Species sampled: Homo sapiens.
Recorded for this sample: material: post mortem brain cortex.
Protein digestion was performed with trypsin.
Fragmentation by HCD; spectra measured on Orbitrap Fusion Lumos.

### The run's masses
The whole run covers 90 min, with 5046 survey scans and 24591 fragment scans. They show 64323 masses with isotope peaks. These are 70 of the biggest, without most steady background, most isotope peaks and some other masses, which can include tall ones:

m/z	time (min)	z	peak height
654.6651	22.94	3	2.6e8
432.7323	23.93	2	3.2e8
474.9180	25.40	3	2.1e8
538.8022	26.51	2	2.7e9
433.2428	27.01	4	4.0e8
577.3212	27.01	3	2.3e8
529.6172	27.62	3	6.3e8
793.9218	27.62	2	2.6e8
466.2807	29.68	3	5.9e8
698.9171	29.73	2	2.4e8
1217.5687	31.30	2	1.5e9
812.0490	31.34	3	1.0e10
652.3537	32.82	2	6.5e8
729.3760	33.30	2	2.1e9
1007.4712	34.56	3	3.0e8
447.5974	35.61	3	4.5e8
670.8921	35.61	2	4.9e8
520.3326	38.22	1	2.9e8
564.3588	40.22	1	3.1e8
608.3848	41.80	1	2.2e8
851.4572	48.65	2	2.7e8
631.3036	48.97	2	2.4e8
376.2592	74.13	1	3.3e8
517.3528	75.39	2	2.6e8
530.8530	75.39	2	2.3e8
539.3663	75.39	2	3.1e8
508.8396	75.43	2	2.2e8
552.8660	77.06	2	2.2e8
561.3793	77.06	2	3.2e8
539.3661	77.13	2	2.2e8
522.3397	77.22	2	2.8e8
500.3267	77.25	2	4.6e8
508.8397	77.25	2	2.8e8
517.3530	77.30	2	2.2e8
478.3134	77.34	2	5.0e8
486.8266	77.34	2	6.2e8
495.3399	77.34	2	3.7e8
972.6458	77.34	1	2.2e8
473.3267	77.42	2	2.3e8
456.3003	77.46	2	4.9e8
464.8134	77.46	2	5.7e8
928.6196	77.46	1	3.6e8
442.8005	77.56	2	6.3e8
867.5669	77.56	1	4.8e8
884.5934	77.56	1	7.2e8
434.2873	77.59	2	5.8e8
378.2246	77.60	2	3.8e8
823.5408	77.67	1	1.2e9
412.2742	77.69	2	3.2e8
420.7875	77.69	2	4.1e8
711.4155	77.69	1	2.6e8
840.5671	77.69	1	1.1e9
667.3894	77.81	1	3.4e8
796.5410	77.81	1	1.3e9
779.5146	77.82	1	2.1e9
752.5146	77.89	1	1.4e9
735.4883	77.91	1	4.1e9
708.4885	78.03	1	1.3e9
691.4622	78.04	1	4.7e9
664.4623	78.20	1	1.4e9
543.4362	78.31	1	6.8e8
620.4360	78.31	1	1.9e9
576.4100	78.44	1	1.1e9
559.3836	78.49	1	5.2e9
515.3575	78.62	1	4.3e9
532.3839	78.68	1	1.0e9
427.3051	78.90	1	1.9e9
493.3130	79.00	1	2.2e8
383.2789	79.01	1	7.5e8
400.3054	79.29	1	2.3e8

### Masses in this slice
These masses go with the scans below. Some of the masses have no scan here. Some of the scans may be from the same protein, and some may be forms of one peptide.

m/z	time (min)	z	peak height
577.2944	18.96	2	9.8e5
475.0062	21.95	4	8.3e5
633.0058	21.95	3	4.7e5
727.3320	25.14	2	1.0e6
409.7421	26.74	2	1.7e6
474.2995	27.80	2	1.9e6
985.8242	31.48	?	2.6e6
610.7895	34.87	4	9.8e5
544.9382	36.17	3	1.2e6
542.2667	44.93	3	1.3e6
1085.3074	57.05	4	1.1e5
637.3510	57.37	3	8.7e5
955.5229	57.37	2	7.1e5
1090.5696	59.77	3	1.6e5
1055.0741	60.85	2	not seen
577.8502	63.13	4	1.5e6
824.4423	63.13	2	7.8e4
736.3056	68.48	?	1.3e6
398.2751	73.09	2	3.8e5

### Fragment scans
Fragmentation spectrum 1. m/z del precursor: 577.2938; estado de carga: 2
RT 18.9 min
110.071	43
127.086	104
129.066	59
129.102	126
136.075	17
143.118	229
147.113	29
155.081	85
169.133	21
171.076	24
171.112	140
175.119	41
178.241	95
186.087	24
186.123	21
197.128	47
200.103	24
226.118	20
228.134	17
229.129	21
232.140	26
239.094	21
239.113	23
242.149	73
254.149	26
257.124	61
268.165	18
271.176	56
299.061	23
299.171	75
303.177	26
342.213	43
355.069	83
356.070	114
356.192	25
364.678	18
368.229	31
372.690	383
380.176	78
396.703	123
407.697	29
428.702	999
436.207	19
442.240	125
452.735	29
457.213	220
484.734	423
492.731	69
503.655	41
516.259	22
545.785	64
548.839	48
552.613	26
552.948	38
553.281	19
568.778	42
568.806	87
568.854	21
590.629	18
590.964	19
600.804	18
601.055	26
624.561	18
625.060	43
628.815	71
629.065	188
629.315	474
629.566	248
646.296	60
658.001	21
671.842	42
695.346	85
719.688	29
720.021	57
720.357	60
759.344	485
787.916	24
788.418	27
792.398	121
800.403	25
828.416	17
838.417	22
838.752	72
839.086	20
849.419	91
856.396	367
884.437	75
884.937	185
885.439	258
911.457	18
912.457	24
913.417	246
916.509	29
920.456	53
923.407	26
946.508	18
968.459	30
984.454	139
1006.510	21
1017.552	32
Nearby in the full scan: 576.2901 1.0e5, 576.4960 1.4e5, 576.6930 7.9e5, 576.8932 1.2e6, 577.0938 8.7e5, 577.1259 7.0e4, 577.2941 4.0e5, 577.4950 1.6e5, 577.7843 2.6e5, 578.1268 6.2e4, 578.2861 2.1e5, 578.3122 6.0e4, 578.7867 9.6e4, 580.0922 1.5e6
Candidate: none found

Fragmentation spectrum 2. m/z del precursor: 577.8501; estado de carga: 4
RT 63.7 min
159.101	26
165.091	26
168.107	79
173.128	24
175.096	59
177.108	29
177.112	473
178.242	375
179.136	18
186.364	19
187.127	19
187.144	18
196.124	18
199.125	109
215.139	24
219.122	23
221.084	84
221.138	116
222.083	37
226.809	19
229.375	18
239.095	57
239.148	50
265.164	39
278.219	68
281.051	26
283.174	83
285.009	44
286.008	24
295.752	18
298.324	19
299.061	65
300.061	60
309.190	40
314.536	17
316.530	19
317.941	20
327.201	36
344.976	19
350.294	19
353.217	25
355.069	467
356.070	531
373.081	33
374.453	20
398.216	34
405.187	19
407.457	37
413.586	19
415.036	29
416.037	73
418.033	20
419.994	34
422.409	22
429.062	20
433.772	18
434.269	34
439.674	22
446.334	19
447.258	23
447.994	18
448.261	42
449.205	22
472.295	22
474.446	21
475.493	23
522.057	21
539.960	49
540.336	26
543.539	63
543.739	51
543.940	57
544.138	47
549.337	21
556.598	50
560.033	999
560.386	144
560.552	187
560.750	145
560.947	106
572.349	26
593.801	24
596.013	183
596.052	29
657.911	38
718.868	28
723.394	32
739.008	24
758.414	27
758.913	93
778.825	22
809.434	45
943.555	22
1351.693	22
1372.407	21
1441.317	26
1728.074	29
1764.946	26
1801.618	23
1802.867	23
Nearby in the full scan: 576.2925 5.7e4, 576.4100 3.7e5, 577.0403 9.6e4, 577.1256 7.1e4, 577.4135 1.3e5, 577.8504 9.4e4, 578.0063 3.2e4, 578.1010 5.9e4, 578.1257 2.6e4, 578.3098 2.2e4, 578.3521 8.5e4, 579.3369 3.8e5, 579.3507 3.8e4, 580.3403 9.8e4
Candidate: unknown

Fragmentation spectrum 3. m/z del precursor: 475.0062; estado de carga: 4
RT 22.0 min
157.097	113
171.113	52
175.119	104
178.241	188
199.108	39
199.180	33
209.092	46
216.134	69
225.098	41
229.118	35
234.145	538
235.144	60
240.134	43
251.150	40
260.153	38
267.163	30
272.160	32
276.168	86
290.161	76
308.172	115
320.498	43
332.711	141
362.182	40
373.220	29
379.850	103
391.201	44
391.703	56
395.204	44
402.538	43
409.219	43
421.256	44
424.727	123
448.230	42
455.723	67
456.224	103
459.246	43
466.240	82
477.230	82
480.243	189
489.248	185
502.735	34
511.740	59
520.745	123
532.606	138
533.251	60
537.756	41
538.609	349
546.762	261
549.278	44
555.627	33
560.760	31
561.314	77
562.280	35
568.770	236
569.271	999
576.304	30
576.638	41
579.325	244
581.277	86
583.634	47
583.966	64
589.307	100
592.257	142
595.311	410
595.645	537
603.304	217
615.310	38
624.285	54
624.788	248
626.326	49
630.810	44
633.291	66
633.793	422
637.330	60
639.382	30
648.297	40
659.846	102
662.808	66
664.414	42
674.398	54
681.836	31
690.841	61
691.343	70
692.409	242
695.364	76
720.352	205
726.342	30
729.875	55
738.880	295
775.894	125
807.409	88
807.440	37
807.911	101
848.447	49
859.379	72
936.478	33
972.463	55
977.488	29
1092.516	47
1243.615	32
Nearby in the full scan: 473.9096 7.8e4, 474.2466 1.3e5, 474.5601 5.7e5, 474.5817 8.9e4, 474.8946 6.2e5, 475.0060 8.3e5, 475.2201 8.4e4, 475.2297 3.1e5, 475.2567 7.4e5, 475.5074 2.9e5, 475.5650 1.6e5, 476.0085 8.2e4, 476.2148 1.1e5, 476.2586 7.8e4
Candidate: LGIHSALLDEKKDQDSK
Estimated confidence: high
From: Glutaredoxin-related protein 5, mitochondrial (GLRX5, Q86SX6)
What each peak is:
| m/z | ion |
|---|---|
| 171.113 | b2 |
| 216.134 | y2-H2O |
| 225.098 | int. HS |
| 229.118 | int. LD |
| 234.145 | y2 |
| 251.150 | int. IH |
| 272.160 | int. SAL |
| 308.172 | int. GIH |
| 395.204 | int. GIHS |
| 402.538 | y10+++ |
| 409.219 | int. IHSA |
| 421.256 | b4 |
| 424.727 | y7++ |
| 477.230 | y4 |
| 480.243 | y8-H2O++ |
| 489.248 | y8++ |
| 537.756 | y9-H2O++ |
| 538.609 | y14+++ |
| 546.762 | y9++ |
| 561.314 | b6-H2O |
| 576.304 | y15+++ |
| 576.638 | y15+++ isotope |
| 579.325 | b6 |
| 592.257 | y5 |
| 595.311 | y16+++ |
| 595.645 | y16+++ isotope |
| 603.304 | y10++ |
| 659.846 | y11++ |
| 664.414 | a7 |
| 674.398 | b7-H2O |
| 692.409 | b7 |
| 695.364 | y12++ |
| 720.352 | y6 |
| 729.875 | y13-H2O++ |
| 738.880 | y13++ |
| 807.409 | y14++ |
| 807.911 | y14++ isotope |
| 848.447 | y7 |
| 977.488 | y8 |
| 1092.516 | y9 |

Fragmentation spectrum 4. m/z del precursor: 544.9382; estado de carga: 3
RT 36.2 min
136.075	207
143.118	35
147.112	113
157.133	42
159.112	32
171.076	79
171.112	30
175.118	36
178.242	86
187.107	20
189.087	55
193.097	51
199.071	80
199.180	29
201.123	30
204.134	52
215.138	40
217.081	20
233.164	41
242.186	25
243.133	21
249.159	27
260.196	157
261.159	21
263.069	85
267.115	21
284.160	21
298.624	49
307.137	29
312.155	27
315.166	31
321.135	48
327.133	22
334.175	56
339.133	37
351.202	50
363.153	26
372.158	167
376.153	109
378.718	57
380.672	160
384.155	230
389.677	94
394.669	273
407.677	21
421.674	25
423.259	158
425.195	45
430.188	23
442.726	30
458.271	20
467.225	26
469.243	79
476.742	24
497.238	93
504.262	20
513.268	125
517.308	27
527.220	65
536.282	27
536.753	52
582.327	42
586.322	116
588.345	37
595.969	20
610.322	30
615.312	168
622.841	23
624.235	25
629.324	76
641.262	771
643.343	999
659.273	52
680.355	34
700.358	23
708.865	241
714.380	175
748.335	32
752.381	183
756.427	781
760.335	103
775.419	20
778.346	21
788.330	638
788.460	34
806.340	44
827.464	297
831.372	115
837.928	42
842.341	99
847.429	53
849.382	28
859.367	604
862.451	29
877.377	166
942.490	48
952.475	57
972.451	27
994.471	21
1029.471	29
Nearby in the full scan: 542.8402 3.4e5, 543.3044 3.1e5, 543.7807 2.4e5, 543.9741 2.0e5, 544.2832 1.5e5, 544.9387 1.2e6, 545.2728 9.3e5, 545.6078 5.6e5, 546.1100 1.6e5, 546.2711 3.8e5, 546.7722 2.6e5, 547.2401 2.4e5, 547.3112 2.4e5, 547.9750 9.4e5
Candidate: ESGDRNFAIGYYLK
Estimated confidence: high
From: Glutaminase kidney isoform, mitochondrial (GLS, O94925)
What each peak is:
| m/z | ion |
|---|---|
| 136.075 | imm. Y |
| 143.118 | int. IG-CO |
| 147.112 | y1 |
| 171.112 | int. IG |
| 189.087 | a2 |
| 199.071 | b2-H2O |
| 217.081 | b2 |
| 242.186 | y2-H2O |
| 260.196 | y2 |
| 321.135 | b6-H2O++ |
| 327.133 | int. YY |
| 334.175 | int. IGY |
| 378.718 | y6++ |
| 384.155 | int. GYY |
| 394.669 | b7-H2O++ |
| 423.259 | y3 |
| 430.188 | b8-H2O++ |
| 497.238 | int. IGYY |
| 527.220 | b5-H2O |
| 536.282 | y9-NH3++ |
| 586.322 | y4 |
| 622.841 | y10++ |
| 641.262 | b6-H2O |
| 643.343 | y5 |
| 659.273 | b6 |
| 680.355 | y11++ |
| 700.358 | y12-NH3++ |
| 708.865 | y12++ |
| 752.381 | y13++ |
| 756.427 | y6 |
| 778.346 | a7 |
| 788.330 | b7-H2O |
| 806.340 | b7 |
| 827.464 | y7 |
| 849.382 | a8 |
| 859.367 | b8-H2O |
| 877.377 | b8 |
| 972.451 | b9-H2O |
| 1029.471 | b10-H2O |
Probable second peptide in the scan: M(ox)DLVTYFGK/2 at m/z 545.27, with y2 204.134, b2 263.069, y3 351.202, b3 376.153, y5 615.312, y6 714.380, y8 942.490

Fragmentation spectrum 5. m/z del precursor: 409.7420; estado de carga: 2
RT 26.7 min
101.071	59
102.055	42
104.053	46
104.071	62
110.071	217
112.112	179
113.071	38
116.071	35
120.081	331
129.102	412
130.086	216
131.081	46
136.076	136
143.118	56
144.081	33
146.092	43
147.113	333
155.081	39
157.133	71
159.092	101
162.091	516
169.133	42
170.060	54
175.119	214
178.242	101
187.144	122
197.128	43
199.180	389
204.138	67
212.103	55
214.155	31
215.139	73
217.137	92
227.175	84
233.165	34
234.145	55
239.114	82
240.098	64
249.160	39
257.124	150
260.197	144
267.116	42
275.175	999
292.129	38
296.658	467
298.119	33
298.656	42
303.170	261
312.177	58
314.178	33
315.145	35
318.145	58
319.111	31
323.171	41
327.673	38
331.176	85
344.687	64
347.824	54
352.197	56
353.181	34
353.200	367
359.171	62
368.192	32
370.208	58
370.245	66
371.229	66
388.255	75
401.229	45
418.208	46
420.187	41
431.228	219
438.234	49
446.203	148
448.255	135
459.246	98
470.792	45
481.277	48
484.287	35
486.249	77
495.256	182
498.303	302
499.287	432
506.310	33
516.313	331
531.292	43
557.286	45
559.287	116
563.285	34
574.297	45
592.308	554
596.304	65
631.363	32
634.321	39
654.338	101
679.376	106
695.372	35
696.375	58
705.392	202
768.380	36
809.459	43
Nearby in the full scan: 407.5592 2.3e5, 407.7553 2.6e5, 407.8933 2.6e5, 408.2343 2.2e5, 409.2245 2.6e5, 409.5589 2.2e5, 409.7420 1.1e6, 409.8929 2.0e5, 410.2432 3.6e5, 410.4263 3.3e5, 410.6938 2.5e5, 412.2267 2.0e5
Candidate: LLPGGFSK
Estimated confidence: high
From: Diacylglycerol kinase theta (DGKQ, P52824)
What each peak is:
| m/z | ion |
|---|---|
| 120.081 | imm. F |
| 129.102 | y1-H2O |
| 130.086 | y1-NH3 |
| 147.113 | y1 |
| 199.180 | a2 |
| 212.103 | int. PGG |
| 227.175 | b2 |
| 234.145 | y2 |
| 292.129 | int. GFS |
| 296.658 | y6++ |
| 344.687 | y7-NH3++ |
| 353.200 | y7++ |
| 359.171 | int. PGGF |
| 401.229 | precursor-NH3++ |
| 438.234 | y4 |
| 446.203 | int. PGGFS |
| 495.256 | y5 |
| 574.297 | y6-H2O |
| 592.308 | y6 |
| 705.392 | y7 |

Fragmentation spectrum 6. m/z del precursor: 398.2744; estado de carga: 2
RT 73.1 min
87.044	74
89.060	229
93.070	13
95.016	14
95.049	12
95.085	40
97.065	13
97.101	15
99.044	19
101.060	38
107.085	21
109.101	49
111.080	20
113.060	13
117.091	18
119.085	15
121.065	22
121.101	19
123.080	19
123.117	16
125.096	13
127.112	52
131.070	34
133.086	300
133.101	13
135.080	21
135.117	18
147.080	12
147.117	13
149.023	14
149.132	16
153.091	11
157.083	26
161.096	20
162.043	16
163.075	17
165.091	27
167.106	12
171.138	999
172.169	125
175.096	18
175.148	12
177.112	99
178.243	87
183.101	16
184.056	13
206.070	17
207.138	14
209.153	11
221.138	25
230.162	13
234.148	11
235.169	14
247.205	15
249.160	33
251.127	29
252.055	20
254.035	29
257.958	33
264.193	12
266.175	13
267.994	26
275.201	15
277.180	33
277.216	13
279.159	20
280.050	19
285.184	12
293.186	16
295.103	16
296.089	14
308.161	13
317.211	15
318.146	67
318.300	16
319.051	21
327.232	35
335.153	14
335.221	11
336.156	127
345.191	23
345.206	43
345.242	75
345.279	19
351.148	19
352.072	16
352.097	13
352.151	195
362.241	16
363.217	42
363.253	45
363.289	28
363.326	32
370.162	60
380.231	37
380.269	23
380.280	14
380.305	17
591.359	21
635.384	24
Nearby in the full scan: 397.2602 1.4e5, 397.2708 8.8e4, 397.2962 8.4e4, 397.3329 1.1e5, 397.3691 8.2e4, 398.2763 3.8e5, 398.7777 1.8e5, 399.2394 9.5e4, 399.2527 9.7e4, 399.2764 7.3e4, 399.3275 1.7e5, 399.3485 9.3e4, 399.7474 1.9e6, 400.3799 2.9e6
Candidate: no peptide assigned

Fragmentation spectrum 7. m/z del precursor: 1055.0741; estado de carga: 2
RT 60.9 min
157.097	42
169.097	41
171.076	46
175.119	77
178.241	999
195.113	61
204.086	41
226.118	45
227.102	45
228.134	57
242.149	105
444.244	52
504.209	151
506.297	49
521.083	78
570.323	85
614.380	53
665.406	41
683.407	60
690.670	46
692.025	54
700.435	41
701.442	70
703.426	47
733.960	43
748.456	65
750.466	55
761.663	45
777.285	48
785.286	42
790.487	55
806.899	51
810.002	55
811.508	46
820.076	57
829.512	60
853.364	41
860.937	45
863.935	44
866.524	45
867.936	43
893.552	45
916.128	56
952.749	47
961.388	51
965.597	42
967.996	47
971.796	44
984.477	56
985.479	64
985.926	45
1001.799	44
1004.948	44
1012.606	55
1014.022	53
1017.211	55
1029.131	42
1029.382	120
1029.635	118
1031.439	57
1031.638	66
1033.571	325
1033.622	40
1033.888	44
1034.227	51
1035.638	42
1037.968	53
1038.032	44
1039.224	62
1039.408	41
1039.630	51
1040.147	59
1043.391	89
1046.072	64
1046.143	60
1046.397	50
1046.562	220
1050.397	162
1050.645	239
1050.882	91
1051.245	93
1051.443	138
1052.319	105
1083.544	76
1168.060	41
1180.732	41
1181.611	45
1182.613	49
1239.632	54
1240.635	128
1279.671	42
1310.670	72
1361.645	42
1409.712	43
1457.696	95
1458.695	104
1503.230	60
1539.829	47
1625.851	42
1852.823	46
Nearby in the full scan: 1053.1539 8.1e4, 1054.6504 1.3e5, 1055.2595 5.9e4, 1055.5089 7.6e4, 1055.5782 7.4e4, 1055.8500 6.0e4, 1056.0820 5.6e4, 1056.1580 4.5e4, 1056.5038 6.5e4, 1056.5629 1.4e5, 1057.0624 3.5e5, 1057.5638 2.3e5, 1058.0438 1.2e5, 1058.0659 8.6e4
Candidate: (carb)-SVINLLFAAYTGDVSALRR
Estimated confidence: very low
From: Glutaminase kidney isoform, mitochondrial (GLS, O94925), if the peptide is right
What each peak is:
| m/z | ion |
|---|---|
| 175.119 | y1 |
| 570.323 | b5 |
| 683.407 | b6 |
| 701.442 | y6 |
| 1046.072 | precursor-H2O++ |
| 1046.562 | precursor-NH3++ |
| 1279.671 | y12 |
| 1409.712 | y13-NH3 |
| 1539.829 | y14 |

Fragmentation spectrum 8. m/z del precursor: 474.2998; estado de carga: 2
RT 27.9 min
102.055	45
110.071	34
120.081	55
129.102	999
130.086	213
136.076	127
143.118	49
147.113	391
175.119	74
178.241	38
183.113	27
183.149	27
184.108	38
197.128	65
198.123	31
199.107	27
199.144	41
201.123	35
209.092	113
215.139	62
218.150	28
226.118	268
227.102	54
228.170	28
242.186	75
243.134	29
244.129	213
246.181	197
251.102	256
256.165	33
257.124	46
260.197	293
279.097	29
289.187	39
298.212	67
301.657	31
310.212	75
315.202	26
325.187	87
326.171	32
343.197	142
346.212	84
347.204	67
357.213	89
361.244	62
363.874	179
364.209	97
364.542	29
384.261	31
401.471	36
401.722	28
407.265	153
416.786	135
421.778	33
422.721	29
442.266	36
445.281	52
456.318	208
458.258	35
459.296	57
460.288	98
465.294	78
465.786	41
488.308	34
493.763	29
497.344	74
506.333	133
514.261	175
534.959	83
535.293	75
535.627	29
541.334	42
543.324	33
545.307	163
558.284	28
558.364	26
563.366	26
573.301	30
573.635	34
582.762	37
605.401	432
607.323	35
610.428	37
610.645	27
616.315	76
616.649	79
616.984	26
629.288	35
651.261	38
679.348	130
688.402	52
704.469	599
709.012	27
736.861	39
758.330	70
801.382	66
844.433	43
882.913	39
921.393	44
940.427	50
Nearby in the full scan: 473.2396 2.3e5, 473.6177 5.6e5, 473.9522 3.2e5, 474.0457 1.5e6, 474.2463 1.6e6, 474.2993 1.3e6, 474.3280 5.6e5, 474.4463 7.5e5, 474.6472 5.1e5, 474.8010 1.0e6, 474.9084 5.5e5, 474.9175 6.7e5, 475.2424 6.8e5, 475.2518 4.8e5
Candidate: DKVVVFLK
Estimated confidence: high
From: Glutaredoxin-related protein 5, mitochondrial (GLRX5, Q86SX6)
What each peak is:
| m/z | ion |
|---|---|
| 120.081 | imm. F |
| 129.102 | y1-H2O |
| 130.086 | y1-NH3 |
| 147.113 | y1 |
| 226.118 | b2-H2O |
| 227.102 | b2-NH3 |
| 242.186 | y2-H2O |
| 244.129 | b2 |
| 260.197 | y2 |
| 298.212 | int. VVV |
| 315.202 | a3 |
| 325.187 | b3-H2O |
| 326.171 | b3-NH3 |
| 343.197 | b3 |
| 346.212 | int. VVF |
| 407.265 | y3 |
| 416.786 | y7++ |
| 442.266 | b4 |
| 445.281 | int. VVVF |
| 459.296 | int. VVFL |
| 465.294 | precursor-H2O++ |
| 465.786 | precursor-NH3++ |
| 506.333 | y4 |
| 541.334 | b5 |
| 605.401 | y5 |
| 688.402 | b6 |
| 704.469 | y6 |

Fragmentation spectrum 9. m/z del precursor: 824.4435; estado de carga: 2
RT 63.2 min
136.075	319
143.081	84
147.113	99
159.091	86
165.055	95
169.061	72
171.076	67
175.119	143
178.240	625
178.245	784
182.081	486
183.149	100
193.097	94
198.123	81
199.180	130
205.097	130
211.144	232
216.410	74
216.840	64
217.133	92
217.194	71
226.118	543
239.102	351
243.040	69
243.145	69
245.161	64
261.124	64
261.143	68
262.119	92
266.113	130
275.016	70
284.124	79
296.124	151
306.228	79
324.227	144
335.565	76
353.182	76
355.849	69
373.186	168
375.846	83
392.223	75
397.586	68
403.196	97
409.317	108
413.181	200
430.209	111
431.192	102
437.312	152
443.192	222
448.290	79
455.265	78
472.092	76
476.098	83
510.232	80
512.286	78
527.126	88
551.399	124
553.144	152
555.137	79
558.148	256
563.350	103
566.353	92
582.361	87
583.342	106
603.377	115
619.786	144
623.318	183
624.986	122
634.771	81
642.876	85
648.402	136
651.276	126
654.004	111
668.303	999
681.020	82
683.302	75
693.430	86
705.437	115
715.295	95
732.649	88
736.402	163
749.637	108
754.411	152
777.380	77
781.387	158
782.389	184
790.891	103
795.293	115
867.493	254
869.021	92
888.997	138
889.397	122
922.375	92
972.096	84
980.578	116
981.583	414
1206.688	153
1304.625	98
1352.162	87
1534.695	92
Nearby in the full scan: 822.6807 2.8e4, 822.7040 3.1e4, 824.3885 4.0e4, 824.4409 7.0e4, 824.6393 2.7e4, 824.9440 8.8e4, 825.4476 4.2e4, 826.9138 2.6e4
Candidate: EGPFPLILLPQFGGY
Estimated confidence: high
From: Rap1 GTPase-activating protein 1 (RAP1GAP, P47736)
What each peak is:
| m/z | ion |
|---|---|
| 136.075 | imm. Y |
| 169.061 | b2-H2O |
| 182.081 | y1 |
| 239.102 | y2 |
| 262.119 | int. FGG |
| 266.113 | b3-H2O |
| 284.124 | b3 |
| 296.124 | y3 |
| 324.227 | int. PLI |
| 373.186 | int. PQF |
| 403.196 | a4 |
| 413.181 | b4-H2O |
| 430.209 | int. PQFG |
| 431.192 | b4 |
| 437.312 | int. PLIL |
| 443.192 | y4 |
| 455.265 | int. PFPL |
| 510.232 | b5-H2O |
| 623.318 | b6-H2O |
| 651.276 | y6-NH3 |
| 668.303 | y6 |
| 736.402 | b7-H2O |
| 754.411 | b7 |
| 781.387 | y7 |
| 867.493 | b8 |
| 980.578 | b9 |

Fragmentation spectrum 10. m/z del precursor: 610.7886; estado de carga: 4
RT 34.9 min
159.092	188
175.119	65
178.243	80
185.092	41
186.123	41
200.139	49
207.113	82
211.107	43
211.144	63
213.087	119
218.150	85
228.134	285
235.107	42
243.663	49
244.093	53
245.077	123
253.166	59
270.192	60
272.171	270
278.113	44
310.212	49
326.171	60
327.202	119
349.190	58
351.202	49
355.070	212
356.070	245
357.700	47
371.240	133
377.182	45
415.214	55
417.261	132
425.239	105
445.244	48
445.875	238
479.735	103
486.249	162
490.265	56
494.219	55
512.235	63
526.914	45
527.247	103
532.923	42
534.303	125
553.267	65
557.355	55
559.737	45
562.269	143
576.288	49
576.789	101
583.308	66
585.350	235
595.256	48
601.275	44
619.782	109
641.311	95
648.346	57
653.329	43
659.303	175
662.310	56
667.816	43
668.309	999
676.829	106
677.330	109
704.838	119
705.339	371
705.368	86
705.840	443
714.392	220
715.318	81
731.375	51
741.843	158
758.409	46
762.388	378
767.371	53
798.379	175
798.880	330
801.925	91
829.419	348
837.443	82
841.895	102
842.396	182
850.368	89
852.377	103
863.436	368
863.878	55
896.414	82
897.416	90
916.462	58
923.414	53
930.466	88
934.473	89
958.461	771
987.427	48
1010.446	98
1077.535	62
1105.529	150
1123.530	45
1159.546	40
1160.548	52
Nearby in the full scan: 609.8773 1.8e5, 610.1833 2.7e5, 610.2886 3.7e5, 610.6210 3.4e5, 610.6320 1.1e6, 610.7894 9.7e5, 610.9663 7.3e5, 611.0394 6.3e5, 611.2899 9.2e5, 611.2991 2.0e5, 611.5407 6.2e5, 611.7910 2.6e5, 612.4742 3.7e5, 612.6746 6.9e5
Candidate: LRFPAEDEFPDLSAHNN(deam)HMAK
Estimated confidence: fairly high
Alternatives: LRFPAEDEFPDLSAHN(deam)NHMAK - very low
From: Creatine kinase B-type (CKB, P12277)
What each peak is (top candidate):
| m/z | ion |
|---|---|
| 200.139 | y2-H2O |
| 218.150 | y2 |
| 253.166 | b2-NH3 |
| 270.192 | b2 |
| 326.171 | int. PDL |
| 349.190 | y3 |
| 357.700 | b6++ |
| 415.214 | b7++ |
| 417.261 | b3 |
| 445.875 | y12+++ |
| 479.735 | b8++ |
| 486.249 | y4 |
| 553.267 | b9++ |
| 557.355 | a5 |
| 562.269 | y10++ |
| 585.350 | b5 |
| 601.275 | y5 |
| 619.782 | y11++ |
| 659.303 | b11++ |
| 668.309 | y12++ |
| 714.392 | b6 |
| 715.318 | y6 |
| 741.843 | y13++ |
| 829.419 | b7 |
| 852.377 | y7 |
| 863.878 | y15++ |
| 923.414 | y8 |
| 930.466 | a8 |
| 958.461 | b8 |
| 1010.446 | y9 |
| 1077.535 | a9 |
| 1105.529 | b9 |
| 1123.530 | y10 |

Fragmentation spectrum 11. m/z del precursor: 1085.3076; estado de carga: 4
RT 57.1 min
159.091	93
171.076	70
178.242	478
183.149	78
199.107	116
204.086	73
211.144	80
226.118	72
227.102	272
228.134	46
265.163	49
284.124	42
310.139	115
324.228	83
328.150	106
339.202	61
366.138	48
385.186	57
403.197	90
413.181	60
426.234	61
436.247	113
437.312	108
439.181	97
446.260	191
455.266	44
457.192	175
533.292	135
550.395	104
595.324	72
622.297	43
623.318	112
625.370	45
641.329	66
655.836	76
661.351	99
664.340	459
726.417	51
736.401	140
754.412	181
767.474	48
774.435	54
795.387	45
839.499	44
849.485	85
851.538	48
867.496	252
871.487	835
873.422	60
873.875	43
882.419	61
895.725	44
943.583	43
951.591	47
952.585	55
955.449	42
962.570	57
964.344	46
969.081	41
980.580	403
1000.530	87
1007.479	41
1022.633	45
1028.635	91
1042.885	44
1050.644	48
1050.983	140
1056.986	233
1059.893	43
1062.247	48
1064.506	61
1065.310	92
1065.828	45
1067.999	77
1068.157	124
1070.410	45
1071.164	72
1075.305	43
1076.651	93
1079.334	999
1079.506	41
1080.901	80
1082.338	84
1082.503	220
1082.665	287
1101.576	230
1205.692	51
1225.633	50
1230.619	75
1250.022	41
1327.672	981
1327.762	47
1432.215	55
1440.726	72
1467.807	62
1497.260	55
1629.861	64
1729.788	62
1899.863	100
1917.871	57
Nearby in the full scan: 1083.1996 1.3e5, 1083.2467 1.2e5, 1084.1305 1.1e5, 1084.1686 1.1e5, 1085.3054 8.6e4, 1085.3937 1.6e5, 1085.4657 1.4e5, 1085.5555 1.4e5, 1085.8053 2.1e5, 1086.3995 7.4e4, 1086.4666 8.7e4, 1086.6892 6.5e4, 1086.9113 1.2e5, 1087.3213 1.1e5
Candidate: EGPFPLILLPQFGGYWIEGTNHEITSIPETEPLQSPTTK selected as M+1
Estimated confidence: fairly high
From: Rap1 GTPase-activating protein 1 (RAP1GAP, P47736)
What each peak is:
| m/z | ion |
|---|---|
| 159.091 | imm. W |
| 183.149 | int. PL-CO |
| 199.107 | int. PT |
| 211.144 | int. PL |
| 226.118 | int. PQ |
| 227.102 | int. PE |
| 284.124 | b3 |
| 310.139 | int. PET-H2O |
| 324.228 | int. PLI |
| 328.150 | int. PET |
| 339.202 | int. LPQ |
| 413.181 | b4-H2O |
| 426.234 | int. PLQS |
| 436.247 | y8++ |
| 437.312 | int. PLIL |
| 446.260 | y4 |
| 455.266 | int. PFPL |
| 457.192 | int. PETE |
| 533.292 | y5 |
| 550.395 | int. PLILL |
| 623.318 | b6-H2O |
| 641.329 | b6 |
| 661.351 | y6 |
| 664.340 | y12++ |
| 726.417 | a7 |
| 736.401 | b7-H2O |
| 754.412 | b7 |
| 774.435 | y7 |
| 839.499 | a8 |
| 849.485 | b8-H2O |
| 867.496 | b8 |
| 871.487 | y8 |
| 952.585 | a9 |
| 962.570 | b9-H2O |
| 980.580 | b9 |
| 1000.530 | y9 |
| 1101.576 | y10 |
| 1205.692 | b11 |
| 1230.619 | y11 |
| 1327.672 | y12 |
| 1440.726 | b26-NH3++ |
| 1497.260 | b27-NH3++ |
| 1629.861 | b15 |

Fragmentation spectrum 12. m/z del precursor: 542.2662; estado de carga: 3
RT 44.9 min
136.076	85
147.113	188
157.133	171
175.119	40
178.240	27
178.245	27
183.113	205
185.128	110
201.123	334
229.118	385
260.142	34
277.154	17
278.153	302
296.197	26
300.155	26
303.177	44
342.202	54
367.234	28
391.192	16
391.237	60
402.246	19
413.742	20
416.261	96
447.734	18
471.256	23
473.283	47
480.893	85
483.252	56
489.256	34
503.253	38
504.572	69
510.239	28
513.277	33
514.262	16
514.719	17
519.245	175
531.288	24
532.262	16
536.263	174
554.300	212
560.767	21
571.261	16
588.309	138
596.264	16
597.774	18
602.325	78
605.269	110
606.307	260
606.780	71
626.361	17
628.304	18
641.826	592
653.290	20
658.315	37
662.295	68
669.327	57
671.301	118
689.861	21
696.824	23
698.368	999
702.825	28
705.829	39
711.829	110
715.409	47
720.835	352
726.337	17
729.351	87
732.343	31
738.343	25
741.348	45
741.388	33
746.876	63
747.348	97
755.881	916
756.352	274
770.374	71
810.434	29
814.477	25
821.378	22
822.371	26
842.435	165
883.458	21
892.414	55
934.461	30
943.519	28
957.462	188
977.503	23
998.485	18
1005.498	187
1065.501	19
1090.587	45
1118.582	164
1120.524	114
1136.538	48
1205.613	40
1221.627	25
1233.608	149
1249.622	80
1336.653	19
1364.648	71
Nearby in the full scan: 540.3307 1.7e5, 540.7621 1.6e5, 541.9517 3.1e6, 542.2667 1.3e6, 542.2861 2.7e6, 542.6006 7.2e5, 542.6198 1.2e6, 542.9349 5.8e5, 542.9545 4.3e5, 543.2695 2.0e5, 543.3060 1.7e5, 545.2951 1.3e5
Candidate: LAVEALSSLDGDLAGR with a calcium ion in place of two protons (+37.947 Da) (unlocalised)
Estimated confidence: fairly high
From: Creatine kinase B-type (CKB, P12277)
What each peak is:
| m/z | ion |
|---|---|
| 157.133 | a2 |
| 175.119 | y1 |
| 185.128 | b2 |
| 300.155 | int. AVE |
| 303.177 | y3 |
| 416.261 | y4 |
| 480.893 | y14+++ |
| 504.572 | y15+++ |
| 513.277 | y5-H2O |
| 514.262 | y5-NH3 |
| 514.719 | y10++ |
| 531.288 | y5 |
| 536.263 | precursor-H2O+++ |
| 571.261 | y11++ |
| 588.309 | y6 |
| 597.774 | y12-H2O++ |
| 606.780 | y12++ |
| 662.295 | y13-H2O++ |
| 671.301 | y13++ |
| 711.829 | y14-H2O++ |
| 720.835 | y14++ |
| 747.348 | y15-H2O++ |
| 756.352 | y15++ |

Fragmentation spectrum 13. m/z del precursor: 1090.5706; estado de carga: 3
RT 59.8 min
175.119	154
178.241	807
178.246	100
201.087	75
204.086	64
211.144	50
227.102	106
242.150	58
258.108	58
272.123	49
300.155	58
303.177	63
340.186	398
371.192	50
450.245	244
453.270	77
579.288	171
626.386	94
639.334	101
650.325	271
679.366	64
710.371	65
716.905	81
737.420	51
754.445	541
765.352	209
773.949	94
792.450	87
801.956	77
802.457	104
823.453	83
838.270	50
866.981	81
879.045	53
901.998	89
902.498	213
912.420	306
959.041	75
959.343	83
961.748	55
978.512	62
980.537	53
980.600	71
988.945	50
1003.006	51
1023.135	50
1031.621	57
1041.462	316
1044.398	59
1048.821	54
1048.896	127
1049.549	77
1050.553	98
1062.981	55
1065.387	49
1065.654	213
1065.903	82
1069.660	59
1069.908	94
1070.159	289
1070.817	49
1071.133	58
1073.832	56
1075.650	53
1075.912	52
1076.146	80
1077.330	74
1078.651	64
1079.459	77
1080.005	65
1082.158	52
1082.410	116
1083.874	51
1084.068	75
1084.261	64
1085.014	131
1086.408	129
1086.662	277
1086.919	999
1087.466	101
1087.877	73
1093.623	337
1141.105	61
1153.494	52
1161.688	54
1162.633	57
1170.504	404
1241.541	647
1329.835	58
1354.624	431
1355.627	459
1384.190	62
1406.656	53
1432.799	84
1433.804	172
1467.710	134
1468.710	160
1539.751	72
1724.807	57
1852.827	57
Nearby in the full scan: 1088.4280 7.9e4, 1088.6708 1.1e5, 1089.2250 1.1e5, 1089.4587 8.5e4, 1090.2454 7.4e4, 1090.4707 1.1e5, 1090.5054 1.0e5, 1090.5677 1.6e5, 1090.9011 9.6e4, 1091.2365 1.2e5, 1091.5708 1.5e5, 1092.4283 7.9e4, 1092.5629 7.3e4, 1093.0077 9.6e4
Candidate: KLAEALQPELPLELGEAILAEEFDAEFQR
Estimated confidence: high
From: Protein adenylyltransferase SelO, mitochondrial (SELENOO, Q9BVL4)
What each peak is:
| m/z | ion |
|---|---|
| 175.119 | y1 |
| 258.108 | int. GEA |
| 272.123 | int. AEA |
| 300.155 | int. ELG |
| 303.177 | y2 |
| 340.186 | int. PEL |
| 371.192 | int. LGEA |
| 450.245 | y3 |
| 453.270 | int. ELPL |
| 579.288 | y4 |
| 626.386 | b6 |
| 639.334 | int. PLELGE |
| 650.325 | y5 |
| 679.366 | int. PELPLE |
| 716.905 | b13++ |
| 737.420 | b7-NH3 |
| 754.445 | b7 |
| 765.352 | y6 |
| 801.956 | b15++ |
| 802.457 | b15++ isotope |
| 901.998 | b17++ |
| 912.420 | y7 |
| 980.537 | b9 |
| 1041.462 | y8 |
| 1093.623 | b10 |
| 1170.504 | y9 |
| 1241.541 | y10 |
| 1354.624 | y11 |
| 1355.627 | y11 isotope |
| 1432.799 | b13 |
| 1467.710 | y12 |
| 1468.710 | y12 isotope |
| 1724.807 | y15 |

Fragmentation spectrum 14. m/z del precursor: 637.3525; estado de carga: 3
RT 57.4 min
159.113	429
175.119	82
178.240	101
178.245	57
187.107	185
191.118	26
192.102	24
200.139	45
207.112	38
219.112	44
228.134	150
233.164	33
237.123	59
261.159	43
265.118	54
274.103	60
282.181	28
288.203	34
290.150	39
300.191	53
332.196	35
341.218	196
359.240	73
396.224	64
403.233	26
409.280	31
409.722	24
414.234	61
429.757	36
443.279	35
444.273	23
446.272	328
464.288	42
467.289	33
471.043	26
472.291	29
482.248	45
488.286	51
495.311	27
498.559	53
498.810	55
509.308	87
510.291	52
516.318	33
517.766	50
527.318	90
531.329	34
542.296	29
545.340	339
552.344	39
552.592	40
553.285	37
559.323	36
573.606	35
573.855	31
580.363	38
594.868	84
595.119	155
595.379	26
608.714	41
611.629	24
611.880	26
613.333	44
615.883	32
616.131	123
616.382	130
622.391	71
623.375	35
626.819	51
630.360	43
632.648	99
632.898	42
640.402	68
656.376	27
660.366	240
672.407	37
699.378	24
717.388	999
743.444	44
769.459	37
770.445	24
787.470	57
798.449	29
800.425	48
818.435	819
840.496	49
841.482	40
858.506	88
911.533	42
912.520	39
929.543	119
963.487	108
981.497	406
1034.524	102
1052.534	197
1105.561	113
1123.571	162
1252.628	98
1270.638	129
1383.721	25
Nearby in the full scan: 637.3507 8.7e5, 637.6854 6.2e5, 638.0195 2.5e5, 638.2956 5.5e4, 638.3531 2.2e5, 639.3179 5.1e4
Candidate: SVINLLFAAYTGDVSALR
Estimated confidence: high
From: Glutaminase kidney isoform, mitochondrial (GLS, O94925)
What each peak is:
| m/z | ion |
|---|---|
| 159.113 | a2 |
| 175.119 | y1 |
| 187.107 | b2 |
| 191.118 | int. FA-CO |
| 200.139 | int. IN-CO |
| 219.112 | int. FA |
| 228.134 | int. IN |
| 233.164 | int. LF-CO |
| 237.123 | int. YT-CO |
| 261.159 | int. LF |
| 265.118 | int. YT |
| 274.103 | int. TGD |
| 282.181 | b3-H2O |
| 288.203 | y2 |
| 290.150 | int. FAA |
| 300.191 | b3 |
| 332.196 | int. LFA |
| 341.218 | int. INL |
| 359.240 | y3 |
| 396.224 | b4-H2O |
| 403.233 | int. LFAA |
| 409.722 | y8++ |
| 414.234 | b4 |
| 446.272 | y4 |
| 482.248 | y9-H2O++ |
| 488.286 | int. NLLF |
| 509.308 | b5-H2O |
| 510.291 | b5-NH3 |
| 517.766 | y10-H2O++ |
| 527.318 | b5 |
| 545.340 | y5 |
| 553.285 | y11-H2O++ |
| 622.391 | b6-H2O |
| 623.375 | b6-NH3 |
| 626.819 | y12-H2O++ |
| 640.402 | b6 |
| 660.366 | y6 |
| 699.378 | y7-H2O |
| 717.388 | y7 |
| 769.459 | b7-H2O |
| 770.445 | b7-NH3 |
| 787.470 | b7 |
| 800.425 | y8-H2O |
| 818.435 | y8 |
| 840.496 | b8-H2O |
| 841.482 | b8-NH3 |
| 858.506 | b8 |
| 911.533 | b9-H2O |
| 912.520 | b9-NH3 |
| 929.543 | b9 |
| 963.487 | y9-H2O |
| 981.497 | y9 |
| 1034.524 | y10-H2O |
| 1052.534 | y10 |
| 1105.561 | y11-H2O |
| 1123.571 | y11 |
| 1252.628 | y12-H2O |
| 1270.638 | y12 |
| 1383.721 | y13 |

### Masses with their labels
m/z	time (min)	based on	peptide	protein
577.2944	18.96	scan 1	no label	-
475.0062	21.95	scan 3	LGIHSALLDEKKDQDSK	GLRX5
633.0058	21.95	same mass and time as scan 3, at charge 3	LGIHSALLDEKKDQDSK	GLRX5
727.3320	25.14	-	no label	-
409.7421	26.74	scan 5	LLPGGFSK	DGKQ
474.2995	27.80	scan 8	DKVVVFLK	GLRX5
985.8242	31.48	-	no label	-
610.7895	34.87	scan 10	LRFPAEDEFPDLSAHNN(deam)HMAK (site uncertain)	CKB
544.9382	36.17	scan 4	ESGDRNFAIGYYLK	GLS
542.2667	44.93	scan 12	LAVEALSSLDGDLAGR + a calcium ion in place of two protons (+37.947 Da) (site open)	CKB
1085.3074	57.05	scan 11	EGPFPLILLPQFGGYWIEGTNHEITSIPETEPLQSPTTK selected as M+1	RAP1GAP
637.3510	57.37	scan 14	SVINLLFAAYTGDVSALR	GLS
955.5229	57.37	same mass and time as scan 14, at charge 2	SVINLLFAAYTGDVSALR	GLS
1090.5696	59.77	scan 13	KLAEALQPELPLELGEAILAEEFDAEFQR	SELENOO
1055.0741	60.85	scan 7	(carb)-SVINLLFAAYTGDVSALRR (only a guess)	GLS, if the peptide is right
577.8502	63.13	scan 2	no label	-
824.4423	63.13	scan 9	EGPFPLILLPQFGGY	RAP1GAP
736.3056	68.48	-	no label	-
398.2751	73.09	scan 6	no label	-

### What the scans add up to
- Scans 3 and 8: 2 peptides of Glutaredoxin-related protein 5, mitochondrial (GLRX5, Q86SX6). These scans cover residues 52-59 and 141-157 of its 157 residues.
- Scans 4 and 14: 2 peptides of Glutaminase kidney isoform, mitochondrial (GLS, O94925). These scans cover residues 383-396 and 553-570 of its 669 residues. Scan 7 may belong here too.
- Scans 9 and 11: 2 peptides of Rap1 GTPase-activating protein 1 (RAP1GAP, P47736). These scans cover residues 40-78 of its 663 residues.
- Scans 10 and 12: 2 peptides of Creatine kinase B-type (CKB, P12277). These scans cover residues 12-32 and 157-172 of its 381 residues.